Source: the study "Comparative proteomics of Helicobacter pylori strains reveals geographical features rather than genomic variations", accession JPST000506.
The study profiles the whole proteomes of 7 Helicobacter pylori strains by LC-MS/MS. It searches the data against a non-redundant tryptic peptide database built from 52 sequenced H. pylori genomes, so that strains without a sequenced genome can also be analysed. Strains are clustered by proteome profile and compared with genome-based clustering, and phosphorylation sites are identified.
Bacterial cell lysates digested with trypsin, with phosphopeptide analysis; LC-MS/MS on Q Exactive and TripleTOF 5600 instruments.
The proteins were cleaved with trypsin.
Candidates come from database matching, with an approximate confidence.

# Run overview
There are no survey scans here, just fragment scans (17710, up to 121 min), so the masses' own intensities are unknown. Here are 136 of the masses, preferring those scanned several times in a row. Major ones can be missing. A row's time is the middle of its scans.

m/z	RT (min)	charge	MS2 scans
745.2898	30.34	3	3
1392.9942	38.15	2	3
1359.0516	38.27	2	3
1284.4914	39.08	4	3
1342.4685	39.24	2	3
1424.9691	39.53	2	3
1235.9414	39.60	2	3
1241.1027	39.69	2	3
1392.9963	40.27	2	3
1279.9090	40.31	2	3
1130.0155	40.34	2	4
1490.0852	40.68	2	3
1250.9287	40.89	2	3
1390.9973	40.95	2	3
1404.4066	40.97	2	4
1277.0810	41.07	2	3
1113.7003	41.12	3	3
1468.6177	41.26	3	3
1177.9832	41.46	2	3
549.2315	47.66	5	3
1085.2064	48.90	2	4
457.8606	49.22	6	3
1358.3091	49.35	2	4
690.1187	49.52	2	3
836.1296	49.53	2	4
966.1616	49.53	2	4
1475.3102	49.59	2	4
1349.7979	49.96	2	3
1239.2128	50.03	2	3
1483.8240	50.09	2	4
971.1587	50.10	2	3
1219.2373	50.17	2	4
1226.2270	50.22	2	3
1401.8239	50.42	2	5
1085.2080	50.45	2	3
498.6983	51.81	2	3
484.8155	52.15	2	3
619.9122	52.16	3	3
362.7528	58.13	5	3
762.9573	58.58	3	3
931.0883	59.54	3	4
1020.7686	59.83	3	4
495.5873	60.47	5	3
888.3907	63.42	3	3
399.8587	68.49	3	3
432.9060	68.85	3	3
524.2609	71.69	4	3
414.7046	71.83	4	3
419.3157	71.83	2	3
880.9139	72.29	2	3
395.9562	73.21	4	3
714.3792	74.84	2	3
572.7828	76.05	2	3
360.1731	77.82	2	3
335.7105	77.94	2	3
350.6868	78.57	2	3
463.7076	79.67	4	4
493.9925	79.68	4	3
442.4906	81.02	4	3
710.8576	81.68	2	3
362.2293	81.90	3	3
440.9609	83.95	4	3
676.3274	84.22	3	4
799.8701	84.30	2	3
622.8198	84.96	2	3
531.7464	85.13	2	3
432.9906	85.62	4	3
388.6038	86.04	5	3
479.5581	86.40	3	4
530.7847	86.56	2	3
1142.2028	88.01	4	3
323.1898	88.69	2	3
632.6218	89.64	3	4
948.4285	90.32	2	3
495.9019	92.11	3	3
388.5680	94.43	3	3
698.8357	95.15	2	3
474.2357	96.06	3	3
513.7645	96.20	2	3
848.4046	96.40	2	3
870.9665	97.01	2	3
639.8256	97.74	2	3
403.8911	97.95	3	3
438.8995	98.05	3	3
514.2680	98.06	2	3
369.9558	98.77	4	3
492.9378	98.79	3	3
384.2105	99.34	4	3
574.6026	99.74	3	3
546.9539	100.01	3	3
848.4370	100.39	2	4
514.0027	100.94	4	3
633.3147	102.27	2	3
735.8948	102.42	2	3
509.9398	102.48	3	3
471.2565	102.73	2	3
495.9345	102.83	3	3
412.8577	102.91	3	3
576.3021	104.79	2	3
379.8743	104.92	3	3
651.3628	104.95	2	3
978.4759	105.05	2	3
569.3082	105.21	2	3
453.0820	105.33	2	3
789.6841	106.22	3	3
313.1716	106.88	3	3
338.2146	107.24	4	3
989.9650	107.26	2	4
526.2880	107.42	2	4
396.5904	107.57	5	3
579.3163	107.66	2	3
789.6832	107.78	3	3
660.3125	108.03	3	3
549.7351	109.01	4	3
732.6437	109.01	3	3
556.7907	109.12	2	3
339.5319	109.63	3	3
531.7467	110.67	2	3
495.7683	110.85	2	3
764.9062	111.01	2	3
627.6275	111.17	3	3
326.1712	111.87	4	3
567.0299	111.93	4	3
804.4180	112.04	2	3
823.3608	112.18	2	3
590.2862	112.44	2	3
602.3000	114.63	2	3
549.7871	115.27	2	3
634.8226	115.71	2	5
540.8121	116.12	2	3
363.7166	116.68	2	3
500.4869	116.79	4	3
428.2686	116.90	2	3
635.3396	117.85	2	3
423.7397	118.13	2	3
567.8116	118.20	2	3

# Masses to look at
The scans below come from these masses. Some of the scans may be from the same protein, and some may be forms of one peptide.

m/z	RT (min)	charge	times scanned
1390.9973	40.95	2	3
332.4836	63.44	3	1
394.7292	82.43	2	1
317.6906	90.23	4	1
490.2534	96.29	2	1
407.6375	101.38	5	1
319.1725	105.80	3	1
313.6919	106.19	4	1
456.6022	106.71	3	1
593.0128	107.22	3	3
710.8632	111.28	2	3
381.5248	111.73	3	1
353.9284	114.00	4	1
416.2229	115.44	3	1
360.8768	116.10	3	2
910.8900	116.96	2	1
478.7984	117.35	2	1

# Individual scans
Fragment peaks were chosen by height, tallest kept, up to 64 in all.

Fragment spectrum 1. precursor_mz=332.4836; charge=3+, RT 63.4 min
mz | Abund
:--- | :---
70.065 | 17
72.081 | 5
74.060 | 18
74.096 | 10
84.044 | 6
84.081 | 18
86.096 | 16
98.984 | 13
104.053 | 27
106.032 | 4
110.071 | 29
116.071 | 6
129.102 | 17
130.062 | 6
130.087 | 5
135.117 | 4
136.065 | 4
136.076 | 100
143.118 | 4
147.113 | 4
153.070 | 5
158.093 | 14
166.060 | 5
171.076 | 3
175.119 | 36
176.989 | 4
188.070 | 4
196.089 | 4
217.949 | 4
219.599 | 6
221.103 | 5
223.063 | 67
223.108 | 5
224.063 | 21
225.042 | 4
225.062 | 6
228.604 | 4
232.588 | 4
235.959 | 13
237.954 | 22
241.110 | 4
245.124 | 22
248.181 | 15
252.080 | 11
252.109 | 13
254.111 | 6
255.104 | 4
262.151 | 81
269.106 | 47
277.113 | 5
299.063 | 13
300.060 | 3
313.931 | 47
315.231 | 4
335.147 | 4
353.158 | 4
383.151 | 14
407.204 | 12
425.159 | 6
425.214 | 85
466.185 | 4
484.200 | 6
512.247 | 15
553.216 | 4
ID: MHNTSYSR
Conf.: almost certain
Alternatives: none
From: Large ribosomal subunit protein bL20 (rplT, A0A0L0Q7E5)
Peak labels:
Imm-T 74.060
Imm-M 104.053
Imm-H 110.071
Imm-Y 136.076
y1-NH3 158.093
y1 175.119
a2 241.110
y2-NH3 245.124
internal HN 252.109
y2 262.151
b2 269.106
b5-H2O 2+ 277.113
internal HNT-H2O 335.147
internal HNT 353.158
b3 383.151
y3-H2O 407.204
y3 425.214
b4-H2O 466.185
b4 484.200
y4 512.247
b5-H2O 553.216

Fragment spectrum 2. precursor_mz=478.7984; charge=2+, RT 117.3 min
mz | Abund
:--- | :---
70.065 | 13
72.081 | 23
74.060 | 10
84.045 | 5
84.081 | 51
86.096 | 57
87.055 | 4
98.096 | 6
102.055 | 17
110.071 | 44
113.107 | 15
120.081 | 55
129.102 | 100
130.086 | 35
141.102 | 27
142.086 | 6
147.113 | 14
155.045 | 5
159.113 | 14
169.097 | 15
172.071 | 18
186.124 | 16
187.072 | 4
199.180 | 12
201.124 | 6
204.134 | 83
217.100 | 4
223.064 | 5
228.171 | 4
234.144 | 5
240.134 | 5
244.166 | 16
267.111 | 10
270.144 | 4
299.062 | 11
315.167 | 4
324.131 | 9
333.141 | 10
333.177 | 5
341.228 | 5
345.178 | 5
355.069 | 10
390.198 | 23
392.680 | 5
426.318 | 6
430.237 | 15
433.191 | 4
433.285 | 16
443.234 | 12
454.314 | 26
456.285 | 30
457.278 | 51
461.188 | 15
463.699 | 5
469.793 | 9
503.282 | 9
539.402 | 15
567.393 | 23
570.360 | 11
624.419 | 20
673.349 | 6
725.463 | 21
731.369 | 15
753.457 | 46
ID: RAIIIGE[Carbamidomethyl]K
Conf.: more likely than not
Alternatives: RAIIIGEK[Carbamidomethyl] - less likely
The site of the modification is ambiguous.
From: PDZ domain-containing protein (F7218_02155, A0A7K1NZ75), if the peptide is right
Peak labels under the best match:
Imm-K-NH3 84.081
Imm-L/I 86.096
y1-H2O 129.102
y1-NH3 130.086
y1 147.113
y2-H2O 315.167
y2 333.177
b3 341.228
y3 390.198
a4 426.318
b4 454.314
p-H2O 2+ 469.793
y4 503.282
a5 539.402
b5 567.393
b6 624.419

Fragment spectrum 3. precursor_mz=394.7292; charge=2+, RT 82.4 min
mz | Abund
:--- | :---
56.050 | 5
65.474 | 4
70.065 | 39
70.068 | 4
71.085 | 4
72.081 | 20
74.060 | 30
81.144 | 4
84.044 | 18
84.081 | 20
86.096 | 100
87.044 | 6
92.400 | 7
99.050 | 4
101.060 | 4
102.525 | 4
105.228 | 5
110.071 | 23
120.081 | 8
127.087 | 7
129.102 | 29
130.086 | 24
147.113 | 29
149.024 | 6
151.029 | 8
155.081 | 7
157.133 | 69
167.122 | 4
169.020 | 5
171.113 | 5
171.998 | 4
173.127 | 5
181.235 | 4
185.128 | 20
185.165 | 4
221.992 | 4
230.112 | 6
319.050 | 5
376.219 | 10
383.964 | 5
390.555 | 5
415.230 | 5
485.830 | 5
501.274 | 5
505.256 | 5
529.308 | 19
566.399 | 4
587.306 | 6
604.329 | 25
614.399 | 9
ID: ALVETQK
Conf.: about even
Alternatives: none
From: a variant or close relative of Putative methylthiotransferase jhp_0270 (jhp_0270, Q9ZMF0), if the peptide is right
Peak labels:
Imm-V 72.081
Imm-T 74.060
Imm-E-H2O 84.044
Imm-K-NH3 84.081
Imm-L/I 86.096
y1-H2O 129.102
y1-NH3 130.086
y1 147.113
a2 157.133
b2 185.128
internal TQ 230.112
y3 376.219
y4 505.256
y5-NH3 587.306
y5 604.329

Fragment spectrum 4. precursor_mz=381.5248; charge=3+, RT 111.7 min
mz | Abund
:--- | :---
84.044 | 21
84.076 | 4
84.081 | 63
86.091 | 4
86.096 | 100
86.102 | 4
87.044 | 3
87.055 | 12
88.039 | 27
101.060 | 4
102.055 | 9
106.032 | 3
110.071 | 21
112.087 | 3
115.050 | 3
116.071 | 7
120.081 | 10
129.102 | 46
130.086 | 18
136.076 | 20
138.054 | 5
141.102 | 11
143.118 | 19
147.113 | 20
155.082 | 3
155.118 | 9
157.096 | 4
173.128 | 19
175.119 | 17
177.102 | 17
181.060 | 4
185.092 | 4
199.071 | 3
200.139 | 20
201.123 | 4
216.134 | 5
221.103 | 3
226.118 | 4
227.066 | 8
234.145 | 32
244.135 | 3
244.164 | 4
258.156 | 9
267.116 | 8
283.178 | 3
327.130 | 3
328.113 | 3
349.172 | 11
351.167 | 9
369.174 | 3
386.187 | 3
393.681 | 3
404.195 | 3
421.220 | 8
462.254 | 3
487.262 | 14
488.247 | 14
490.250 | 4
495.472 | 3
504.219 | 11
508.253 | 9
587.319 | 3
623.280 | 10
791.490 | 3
ID: no confident match

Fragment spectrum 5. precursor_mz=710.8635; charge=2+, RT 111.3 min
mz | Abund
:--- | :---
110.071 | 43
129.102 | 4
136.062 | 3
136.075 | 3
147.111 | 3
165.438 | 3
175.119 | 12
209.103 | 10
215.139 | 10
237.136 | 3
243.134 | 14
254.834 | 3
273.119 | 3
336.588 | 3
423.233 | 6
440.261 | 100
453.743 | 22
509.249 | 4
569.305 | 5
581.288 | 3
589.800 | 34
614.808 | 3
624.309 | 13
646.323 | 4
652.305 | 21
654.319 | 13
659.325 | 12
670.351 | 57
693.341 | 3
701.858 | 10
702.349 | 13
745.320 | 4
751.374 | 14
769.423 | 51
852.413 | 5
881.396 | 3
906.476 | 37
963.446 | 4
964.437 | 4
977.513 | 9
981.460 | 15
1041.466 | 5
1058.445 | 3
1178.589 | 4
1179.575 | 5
ID: LESNAHVTEPPAR
Conf.: almost certain
Alternatives: none
From: DNA topoisomerase 1 (topA, A0A7K1NZI5)
Peak labels:
Imm-H 110.071
y1 175.119
internal AH 209.103
a2 215.139
internal HV 237.136
b2 243.134
internal SNA 273.119
y4-NH3 423.233
y4 440.261
y8 2+ 453.743
y5 569.305
y11-NH3 2+ 581.288
y11 2+ 589.800
b12-H2O 2+ 614.808
a6 624.309
b6 652.305
y12 2+ 654.319
y6 670.351
p-H2O 2+ 701.858
p-NH3 2+ 702.349
b7 751.374
y7 769.423
b8 852.413
y8 906.476
b9-H2O 963.446
b9-NH3 964.437
y9 977.513
b9 981.460
y11 1178.589

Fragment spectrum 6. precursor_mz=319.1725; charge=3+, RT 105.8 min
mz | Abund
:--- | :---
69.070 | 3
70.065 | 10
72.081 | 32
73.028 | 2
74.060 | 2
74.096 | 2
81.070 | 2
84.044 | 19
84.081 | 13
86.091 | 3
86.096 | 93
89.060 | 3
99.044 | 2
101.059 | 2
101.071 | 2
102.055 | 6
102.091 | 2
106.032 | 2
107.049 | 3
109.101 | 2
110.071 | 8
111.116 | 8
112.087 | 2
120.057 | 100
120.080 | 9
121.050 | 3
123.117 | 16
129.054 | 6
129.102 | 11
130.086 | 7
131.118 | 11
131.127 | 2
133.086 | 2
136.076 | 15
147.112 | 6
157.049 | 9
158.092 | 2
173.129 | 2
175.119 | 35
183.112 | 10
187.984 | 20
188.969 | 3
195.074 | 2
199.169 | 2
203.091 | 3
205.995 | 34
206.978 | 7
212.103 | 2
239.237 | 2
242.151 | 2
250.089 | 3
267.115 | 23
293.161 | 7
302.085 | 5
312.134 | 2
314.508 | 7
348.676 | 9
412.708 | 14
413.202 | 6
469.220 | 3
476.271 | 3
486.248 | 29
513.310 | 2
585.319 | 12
ID: QLEVMAHK
Conf.: highly likely
Alternatives: none
From: Ribosomal RNA small subunit methyltransferase E (AA973_04795, A0A1A9H9J4)
Peak labels:
Imm-V 72.081
y1 2+ 74.060
Imm-E-H2O 84.044
Imm-K-NH3 84.081
Imm-L/I 86.096
a1 101.071
Imm-E 102.055
Imm-H 110.071
y1-H2O 129.102
y1-NH3 130.086
y1 147.112
b2 242.151
y5 2+ 293.161
y6-H2O 2+ 348.676
y4-NH3 469.220
y4 486.248
y5 585.319

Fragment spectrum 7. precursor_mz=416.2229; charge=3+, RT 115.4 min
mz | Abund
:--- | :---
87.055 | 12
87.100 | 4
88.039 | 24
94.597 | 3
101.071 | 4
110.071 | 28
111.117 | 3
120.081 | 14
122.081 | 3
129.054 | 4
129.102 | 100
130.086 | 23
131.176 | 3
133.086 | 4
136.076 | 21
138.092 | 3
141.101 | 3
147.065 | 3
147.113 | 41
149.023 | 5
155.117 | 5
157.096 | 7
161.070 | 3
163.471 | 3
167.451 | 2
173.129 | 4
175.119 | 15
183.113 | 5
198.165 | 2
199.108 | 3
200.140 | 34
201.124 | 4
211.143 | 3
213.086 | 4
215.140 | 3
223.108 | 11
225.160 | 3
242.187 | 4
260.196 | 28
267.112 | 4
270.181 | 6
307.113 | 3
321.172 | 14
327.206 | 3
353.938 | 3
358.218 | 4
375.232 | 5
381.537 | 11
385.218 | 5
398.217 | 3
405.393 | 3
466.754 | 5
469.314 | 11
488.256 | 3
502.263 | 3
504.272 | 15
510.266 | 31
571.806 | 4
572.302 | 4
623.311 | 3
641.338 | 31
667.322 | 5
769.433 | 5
ID: NLSYKHESLR
Conf.: almost certain
Alternatives: none
From: Probable endolytic peptidoglycan transglycosylase RlpA (rlpA, A0A7K1NZG0)
Peak labels:
a1 87.055
Imm-H 110.071
Imm-Y 136.076
y1 175.119
a2 200.140
y5 2+ 321.172
y3 375.232
y6 2+ 385.218
y7 2+ 466.754
y4 504.272
y8 2+ 510.266
y5 641.338
y6 769.433

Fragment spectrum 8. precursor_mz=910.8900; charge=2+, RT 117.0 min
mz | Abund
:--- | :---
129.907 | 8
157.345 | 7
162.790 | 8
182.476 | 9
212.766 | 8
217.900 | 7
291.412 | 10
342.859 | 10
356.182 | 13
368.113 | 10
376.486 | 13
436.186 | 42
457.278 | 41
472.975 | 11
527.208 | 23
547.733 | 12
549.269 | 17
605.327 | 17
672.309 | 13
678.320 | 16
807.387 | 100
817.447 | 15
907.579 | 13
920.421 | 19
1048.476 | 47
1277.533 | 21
ID: QTENANDGANQELC[Carbamidomethyl]EK
Conf.: highly likely
Alternatives: none
From: a variant or close relative of DNA topoisomerase 1 (topA, A0A7K1NZI5)
Peak labels:
y3 436.186
b5-NH3 527.208
y4 549.269
y5 678.320
y7 920.421
y9 1048.476
y11 1277.533

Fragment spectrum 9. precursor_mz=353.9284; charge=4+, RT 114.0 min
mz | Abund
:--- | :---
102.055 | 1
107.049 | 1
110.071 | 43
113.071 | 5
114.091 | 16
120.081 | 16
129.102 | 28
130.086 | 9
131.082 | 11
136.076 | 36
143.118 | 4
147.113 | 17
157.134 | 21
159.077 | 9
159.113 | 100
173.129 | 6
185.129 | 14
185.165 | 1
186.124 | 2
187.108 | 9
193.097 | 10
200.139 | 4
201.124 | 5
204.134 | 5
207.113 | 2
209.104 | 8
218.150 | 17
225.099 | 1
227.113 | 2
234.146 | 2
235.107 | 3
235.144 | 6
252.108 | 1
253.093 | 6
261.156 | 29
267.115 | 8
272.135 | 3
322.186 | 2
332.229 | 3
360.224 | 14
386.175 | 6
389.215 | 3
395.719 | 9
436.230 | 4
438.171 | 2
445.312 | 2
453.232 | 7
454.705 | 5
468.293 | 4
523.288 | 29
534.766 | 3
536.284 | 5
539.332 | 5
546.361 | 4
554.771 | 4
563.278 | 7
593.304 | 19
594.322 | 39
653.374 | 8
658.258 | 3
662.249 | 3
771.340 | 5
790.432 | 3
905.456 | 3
ID: SVTGYDHNALHAK
Conf.: almost certain
Alternatives: none
From: prephenate dehydrogenase (HG562_06790, A0AAE7P629)
Peak labels:
Imm-H 110.071
y1-H2O 129.102
y1-NH3 130.086
internal TG-CO 131.082
Imm-Y 136.076
y1 147.113
internal AL-CO 157.134
internal TG 159.077
a2 159.113
internal AL 185.129
b2 187.108
y2-H2O 200.139
y2-NH3 201.124
internal HA 209.104
y2 218.150
internal DH-CO 225.099
internal HN 252.108
internal DH 253.093
internal ALH 322.186
y7 2+ 395.719
internal HNAL 436.230
internal DHNA 438.171
y8 2+ 453.232
y4 468.293
y9 2+ 534.766
y5 539.332
y10 2+ 563.278
y6 653.374
y7 790.432
y8 905.456

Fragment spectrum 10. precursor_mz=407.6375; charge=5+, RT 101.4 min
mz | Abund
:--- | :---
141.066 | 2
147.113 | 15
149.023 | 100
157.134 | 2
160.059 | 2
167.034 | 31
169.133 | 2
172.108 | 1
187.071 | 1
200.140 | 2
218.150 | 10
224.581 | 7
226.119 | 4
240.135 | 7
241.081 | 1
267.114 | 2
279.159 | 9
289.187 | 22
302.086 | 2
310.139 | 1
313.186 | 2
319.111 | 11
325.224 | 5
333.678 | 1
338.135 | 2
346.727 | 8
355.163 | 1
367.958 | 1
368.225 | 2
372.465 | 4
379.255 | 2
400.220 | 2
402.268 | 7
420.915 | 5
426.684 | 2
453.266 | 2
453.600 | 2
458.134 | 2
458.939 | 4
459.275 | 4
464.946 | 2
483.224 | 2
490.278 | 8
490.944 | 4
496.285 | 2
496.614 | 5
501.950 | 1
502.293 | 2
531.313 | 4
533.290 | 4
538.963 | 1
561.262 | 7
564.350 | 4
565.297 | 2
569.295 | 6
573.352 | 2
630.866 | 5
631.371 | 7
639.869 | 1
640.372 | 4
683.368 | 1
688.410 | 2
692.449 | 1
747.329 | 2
ID: EKKPVKPVKEDPQELAAK
Conf.: highly likely
Alternatives: none
From: PDZ domain-containing protein (F7218_02155, A0A7K1NZ75)
Peak labels:
y1 147.113
y2-H2O 200.140
y2 218.150
b2-H2O 240.135
y3 289.187
internal KPV 325.224
b6-H2O 2+ 346.727
internal PQE 355.163
b3-H2O 368.225
y4 402.268
b12 3+ 459.275
b13 3+ 501.950
y5 531.313
b5-H2O 564.350
internal PVKED 569.295
b10-H2O 2+ 573.352
b11-H2O 2+ 630.866
b11-NH3 2+ 631.371
b11 2+ 639.869
b12 2+ 688.410
b6-H2O 692.449

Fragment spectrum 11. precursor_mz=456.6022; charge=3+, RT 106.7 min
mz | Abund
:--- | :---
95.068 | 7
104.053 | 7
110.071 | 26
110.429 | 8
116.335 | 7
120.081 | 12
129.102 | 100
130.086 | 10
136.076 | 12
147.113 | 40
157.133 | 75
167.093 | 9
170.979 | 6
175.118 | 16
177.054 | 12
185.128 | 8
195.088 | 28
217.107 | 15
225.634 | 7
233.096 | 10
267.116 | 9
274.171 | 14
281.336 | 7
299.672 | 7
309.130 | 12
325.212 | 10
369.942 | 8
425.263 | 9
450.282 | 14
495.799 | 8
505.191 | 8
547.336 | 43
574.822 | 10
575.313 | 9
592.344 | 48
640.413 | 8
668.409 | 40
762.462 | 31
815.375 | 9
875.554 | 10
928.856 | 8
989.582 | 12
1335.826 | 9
ID: AIGHNISKPFKR
Conf.: almost certain
Alternatives: none
From: a variant or close relative of Aspartate--tRNA(Asp/Asn) ligase (aspS, Q9ZLL9)
Peak labels:
Imm-H 110.071
Imm-F 120.081
a2 157.133
internal GH-CO 167.093
y1 175.118
b2 185.128
internal GH 195.088
y4 2+ 274.171
internal GHN 309.130
y3 450.282
y4 547.336
y10 2+ 592.344
y6 762.462
y7 875.554
y8 989.582

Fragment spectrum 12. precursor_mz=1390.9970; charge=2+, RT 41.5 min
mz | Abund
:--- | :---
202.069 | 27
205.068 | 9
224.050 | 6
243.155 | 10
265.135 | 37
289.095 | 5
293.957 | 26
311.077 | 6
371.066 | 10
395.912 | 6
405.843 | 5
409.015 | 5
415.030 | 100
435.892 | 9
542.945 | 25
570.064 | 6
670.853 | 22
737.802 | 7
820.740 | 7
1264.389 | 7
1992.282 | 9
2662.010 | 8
ID: no confident match

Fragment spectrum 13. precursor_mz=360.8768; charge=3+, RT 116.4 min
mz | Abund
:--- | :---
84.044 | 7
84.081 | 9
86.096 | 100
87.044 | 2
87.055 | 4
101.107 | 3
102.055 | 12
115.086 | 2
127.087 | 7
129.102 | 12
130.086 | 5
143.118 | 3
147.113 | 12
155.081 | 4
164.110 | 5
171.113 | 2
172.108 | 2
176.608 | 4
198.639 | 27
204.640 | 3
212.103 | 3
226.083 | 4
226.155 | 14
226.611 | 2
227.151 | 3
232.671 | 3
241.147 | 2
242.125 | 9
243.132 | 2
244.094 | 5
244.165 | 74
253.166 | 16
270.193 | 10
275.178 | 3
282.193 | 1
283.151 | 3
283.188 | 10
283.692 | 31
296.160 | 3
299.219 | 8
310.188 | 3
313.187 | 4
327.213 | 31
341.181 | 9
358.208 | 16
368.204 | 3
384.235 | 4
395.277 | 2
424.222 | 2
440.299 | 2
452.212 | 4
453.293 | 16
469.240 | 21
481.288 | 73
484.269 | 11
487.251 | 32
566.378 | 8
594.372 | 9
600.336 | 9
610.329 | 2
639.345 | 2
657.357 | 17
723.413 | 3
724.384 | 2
ID: LRGPGLENPK
Conf.: almost certain
Alternatives: none
From: a variant or close relative of Aspartate--tRNA(Asp/Asn) ligase (aspS, Q9ZLL9)
Peak labels:
Imm-E-H2O 84.044
Imm-K-NH3 84.081
Imm-L/I 86.096
Imm-N 87.055
Imm-K 101.107
Imm-E 102.055
b2-NH3 2+ 127.087
y1-H2O 129.102
y1-NH3 130.086
internal GL-CO 143.118
y1 147.113
internal GP 155.081
b3 2+ 164.110
internal GL 171.113
internal NP 212.103
internal EN-H2O 226.083
y2-H2O 226.155
b5 2+ 241.147
internal LE 243.132
internal EN 244.094
y2 244.165
b2-NH3 253.166
b2 270.193
a3 299.219
b3-NH3 310.188
b3 327.213
y3-NH3 341.181
y3 358.208
internal RGPG 368.204
a5 453.293
y4-H2O 469.240
b5 481.288
y9 2+ 484.269
y4 487.251
a6 566.378
b6 594.372
y5 600.336
y6-H2O 639.345
y6 657.357
b7 723.413

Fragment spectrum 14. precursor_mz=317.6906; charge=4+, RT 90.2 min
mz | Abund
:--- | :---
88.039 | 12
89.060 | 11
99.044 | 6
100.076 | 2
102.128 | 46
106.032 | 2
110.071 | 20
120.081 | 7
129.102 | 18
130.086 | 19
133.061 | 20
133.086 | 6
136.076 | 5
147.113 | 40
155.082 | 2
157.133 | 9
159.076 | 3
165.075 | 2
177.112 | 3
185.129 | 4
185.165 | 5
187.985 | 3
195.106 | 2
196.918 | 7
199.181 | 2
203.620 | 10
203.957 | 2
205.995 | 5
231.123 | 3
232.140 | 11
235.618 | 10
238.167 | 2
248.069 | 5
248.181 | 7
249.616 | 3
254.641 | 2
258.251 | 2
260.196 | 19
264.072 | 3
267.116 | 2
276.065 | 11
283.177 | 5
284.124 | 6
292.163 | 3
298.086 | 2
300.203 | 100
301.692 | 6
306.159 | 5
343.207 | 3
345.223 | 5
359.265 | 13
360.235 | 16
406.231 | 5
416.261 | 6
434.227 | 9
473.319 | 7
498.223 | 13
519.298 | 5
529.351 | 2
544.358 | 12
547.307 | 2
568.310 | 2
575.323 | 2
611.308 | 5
ID: M[Oxidation]RGHIIAIGRK
Conf.: almost certain
Alternatives: none
From: Kinase inhibitor protein (HPATCC43504_00444, A0AAD1G3J1)
Peak labels:
Imm-H 110.071
y1-H2O 129.102
y1-NH3 130.086
y1 147.113
b4 2+ 249.616
p-CH4SO 4+ 301.692
b5 2+ 306.159
y3-NH3 343.207
y3 360.235
b4-CH4SO 434.227
y4 473.319
b4 498.223
y5 544.358
b5-CH4SO 547.307
b5 611.308

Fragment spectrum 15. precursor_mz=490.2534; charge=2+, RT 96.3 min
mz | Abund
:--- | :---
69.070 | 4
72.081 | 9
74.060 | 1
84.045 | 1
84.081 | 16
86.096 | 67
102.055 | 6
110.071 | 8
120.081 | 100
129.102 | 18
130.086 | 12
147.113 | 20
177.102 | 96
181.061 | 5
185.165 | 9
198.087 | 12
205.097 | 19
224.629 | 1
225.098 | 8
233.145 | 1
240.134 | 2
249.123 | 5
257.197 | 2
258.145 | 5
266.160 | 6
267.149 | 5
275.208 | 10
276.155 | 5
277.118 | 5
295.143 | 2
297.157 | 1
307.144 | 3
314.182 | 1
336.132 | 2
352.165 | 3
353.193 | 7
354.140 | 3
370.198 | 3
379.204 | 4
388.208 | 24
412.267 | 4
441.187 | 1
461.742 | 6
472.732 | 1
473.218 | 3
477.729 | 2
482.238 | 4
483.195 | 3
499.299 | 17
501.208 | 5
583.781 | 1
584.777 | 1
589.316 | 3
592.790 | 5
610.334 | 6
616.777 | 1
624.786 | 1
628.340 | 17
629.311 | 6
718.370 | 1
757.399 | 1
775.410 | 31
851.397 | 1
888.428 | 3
ID: GFFESHKK
Conf.: almost certain
Alternatives: none
From: DUF386 family protein (EC547_02205, A0AB37V0M2)
Peak labels:
Imm-E-H2O 84.045
Imm-K-NH3 84.081
Imm-E 102.055
Imm-H 110.071
Imm-F 120.081
y1-H2O 129.102
y1-NH3 130.086
y1 147.113
a2 177.102
b2 205.097
internal SH 225.098
internal FE-CO 249.123
y2-H2O 257.197
internal HK 266.160
internal FF-CO 267.149
y2 275.208
internal FE 277.118
internal FF 295.143
internal ESH-H2O 336.132
b3 352.165
internal SHK 353.193
internal ESH 354.140
y6-H2O 2+ 379.204
y6 2+ 388.208
y3 412.267
y7 2+ 461.742
internal ESHK 482.238
y4 499.299
internal FESH 501.208
y5-H2O 610.334
y5 628.340
y6-H2O 757.399
y6 775.410

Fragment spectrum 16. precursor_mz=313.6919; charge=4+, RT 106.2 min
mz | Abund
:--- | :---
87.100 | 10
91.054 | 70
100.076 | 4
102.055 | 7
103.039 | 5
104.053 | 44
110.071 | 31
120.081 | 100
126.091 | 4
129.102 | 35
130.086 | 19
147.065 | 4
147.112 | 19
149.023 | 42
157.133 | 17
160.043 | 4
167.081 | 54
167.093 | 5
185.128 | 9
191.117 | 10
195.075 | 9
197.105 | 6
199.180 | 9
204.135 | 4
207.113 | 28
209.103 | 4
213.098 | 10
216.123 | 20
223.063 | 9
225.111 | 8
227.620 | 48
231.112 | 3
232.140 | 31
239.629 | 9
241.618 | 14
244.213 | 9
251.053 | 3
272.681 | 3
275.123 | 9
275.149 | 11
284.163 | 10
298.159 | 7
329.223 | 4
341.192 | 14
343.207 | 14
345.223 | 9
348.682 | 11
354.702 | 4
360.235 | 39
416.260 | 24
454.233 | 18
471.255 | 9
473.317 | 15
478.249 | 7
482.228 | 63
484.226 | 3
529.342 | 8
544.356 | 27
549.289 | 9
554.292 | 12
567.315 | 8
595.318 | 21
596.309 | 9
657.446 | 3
Against scan 14, the neutral mass is about 15.99 Da lighter. Shared peaks include scan 14's y1, y3, y4 and y5. Shifted by that mass, divided by the ion's charge: that scan's b4 to 482.228, b4 2+ to 241.618, b5 to 595.318, b5 2+ to 298.159.
ID: MRGHIIAIGRK
Conf.: almost certain
Alternatives: none
From: Kinase inhibitor protein (HPATCC43504_00444, A0AAD1G3J1)
Peak labels:
Imm-M 104.053
Imm-H 110.071
y1-H2O 129.102
y1-NH3 130.086
y1 147.112
b4 2+ 241.618
y5 2+ 272.681
b5 2+ 298.159
y6 2+ 329.223
y3-NH3 343.207
b6 2+ 354.702
y3 360.235
a4 454.233
y4 473.317
b4 482.228
y5 544.356
a5 567.315
b5 595.318
y6 657.446

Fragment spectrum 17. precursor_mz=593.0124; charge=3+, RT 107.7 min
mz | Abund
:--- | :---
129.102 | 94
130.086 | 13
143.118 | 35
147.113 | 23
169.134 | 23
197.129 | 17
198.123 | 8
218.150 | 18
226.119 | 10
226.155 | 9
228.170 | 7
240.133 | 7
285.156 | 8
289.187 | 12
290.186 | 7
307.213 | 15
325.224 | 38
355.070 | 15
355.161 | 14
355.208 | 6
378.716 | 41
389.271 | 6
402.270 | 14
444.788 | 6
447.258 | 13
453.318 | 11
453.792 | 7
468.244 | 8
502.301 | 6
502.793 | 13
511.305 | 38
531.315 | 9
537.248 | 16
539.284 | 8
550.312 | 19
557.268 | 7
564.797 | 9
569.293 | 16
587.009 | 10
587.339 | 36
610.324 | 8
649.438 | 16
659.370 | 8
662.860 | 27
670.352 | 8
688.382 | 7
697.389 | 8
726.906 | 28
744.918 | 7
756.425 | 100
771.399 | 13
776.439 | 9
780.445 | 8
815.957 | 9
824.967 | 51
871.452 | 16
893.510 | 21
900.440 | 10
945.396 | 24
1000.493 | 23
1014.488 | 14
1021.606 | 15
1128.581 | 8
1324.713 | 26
Compared with scan 10, the neutral mass is about 257.14 Da lighter. The peaks in common include that scan's y1, y2, y3, y4 and y5. Shifted by that mass, divided by the ion's charge: that scan's b11 2+ to 511.305 (b9 2+ here).
ID: KPVKPVKEDPQELAAK
Conf.: almost certain
Alternatives: none
From: PDZ domain-containing protein (F7218_02155, A0A7K1NZ75)
Peak labels:
y1-H2O 129.102
y1-NH3 130.086
y1 147.113
internal PV-CO 169.134
internal PV 197.129
internal PQ-CO 198.123
y2 218.150
internal PQ 226.119
b2 226.155
internal VK 228.170
y3 289.187
b3-H2O 307.213
b3 325.224
internal PQE 355.161
y7 2+ 378.716
b7 2+ 389.271
y4 402.270
b8-H2O 2+ 444.788
b4 453.318
b8 2+ 453.792
internal PQEL 468.244
b9-H2O 2+ 502.301
b9-NH3 2+ 502.793
b9 2+ 511.305
y5 531.315
internal PQELA 539.284
y15 3+ 550.312
y10 2+ 564.797
internal PVKED 569.293
p-H2O 3+ 587.009
p-NH3 3+ 587.339
b6 649.438
y6 659.370
y12 2+ 662.860
b12 2+ 688.382
y13 2+ 726.906
b13 2+ 744.918
y7 756.425
y14 2+ 776.439
b14 2+ 780.445
b15 2+ 815.957
y15 2+ 824.967
y8 871.452
y9 1000.493
b9 1021.606
y10 1128.581
y12 1324.713

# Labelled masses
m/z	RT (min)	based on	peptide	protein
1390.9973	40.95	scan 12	unknown	-
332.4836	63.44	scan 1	MHNTSYSR	rplT
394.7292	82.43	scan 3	ALVETQK (uncertain)	a variant or close relative of jhp_0270, if the peptide is right
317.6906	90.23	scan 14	M[Oxidation]RGHIIAIGRK	Kinase inhibitor protein (A0AAD1G3J1)
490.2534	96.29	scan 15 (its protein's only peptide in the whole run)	GFFESHKK	DUF386 family protein (A0AB37V0M2) (rests on one peptide)
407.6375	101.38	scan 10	EKKPVKPVKEDPQELAAK	PDZ domain-containing protein (A0A7K1NZ75)
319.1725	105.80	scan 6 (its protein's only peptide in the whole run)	QLEVMAHK	Ribosomal RNA small subunit methyltransferase E (A0A1A9H9J4) (rests on one peptide)
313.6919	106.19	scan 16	MRGHIIAIGRK	Kinase inhibitor protein (A0AAD1G3J1)
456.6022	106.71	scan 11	AIGHNISKPFKR	a variant or close relative of aspS
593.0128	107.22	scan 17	KPVKPVKEDPQELAAK	PDZ domain-containing protein (A0A7K1NZ75)
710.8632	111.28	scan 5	LESNAHVTEPPAR	topA
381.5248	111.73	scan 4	unknown	-
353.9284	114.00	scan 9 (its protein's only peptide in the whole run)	SVTGYDHNALHAK	prephenate dehydrogenase (A0AAE7P629) (rests on one peptide)
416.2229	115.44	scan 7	NLSYKHESLR	rlpA
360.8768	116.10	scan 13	LRGPGLENPK	a variant or close relative of aspS
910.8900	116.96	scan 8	QTENANDGANQELC[Carbamidomethyl]EK	a variant or close relative of topA
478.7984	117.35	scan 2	RAIIIGE[Carbamidomethyl]K (uncertain)	PDZ domain-containing protein (A0A7K1NZ75), if the peptide is right

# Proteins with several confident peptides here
- Scans 5 and 8: 2 peptides of DNA topoisomerase 1 (topA, A0A7K1NZI5) or of its close relatives.
- Scans 10 and 17: 2 peptides of PDZ domain-containing protein (F7218_02155, A0A7K1NZ75). These scans cover residues 30-47 of its 459 residues. Scan 2 may belong here too.
- Scans 11 and 13: 2 peptides of Aspartate--tRNA(Asp/Asn) ligase (aspS, Q9ZLL9) or of its close relatives.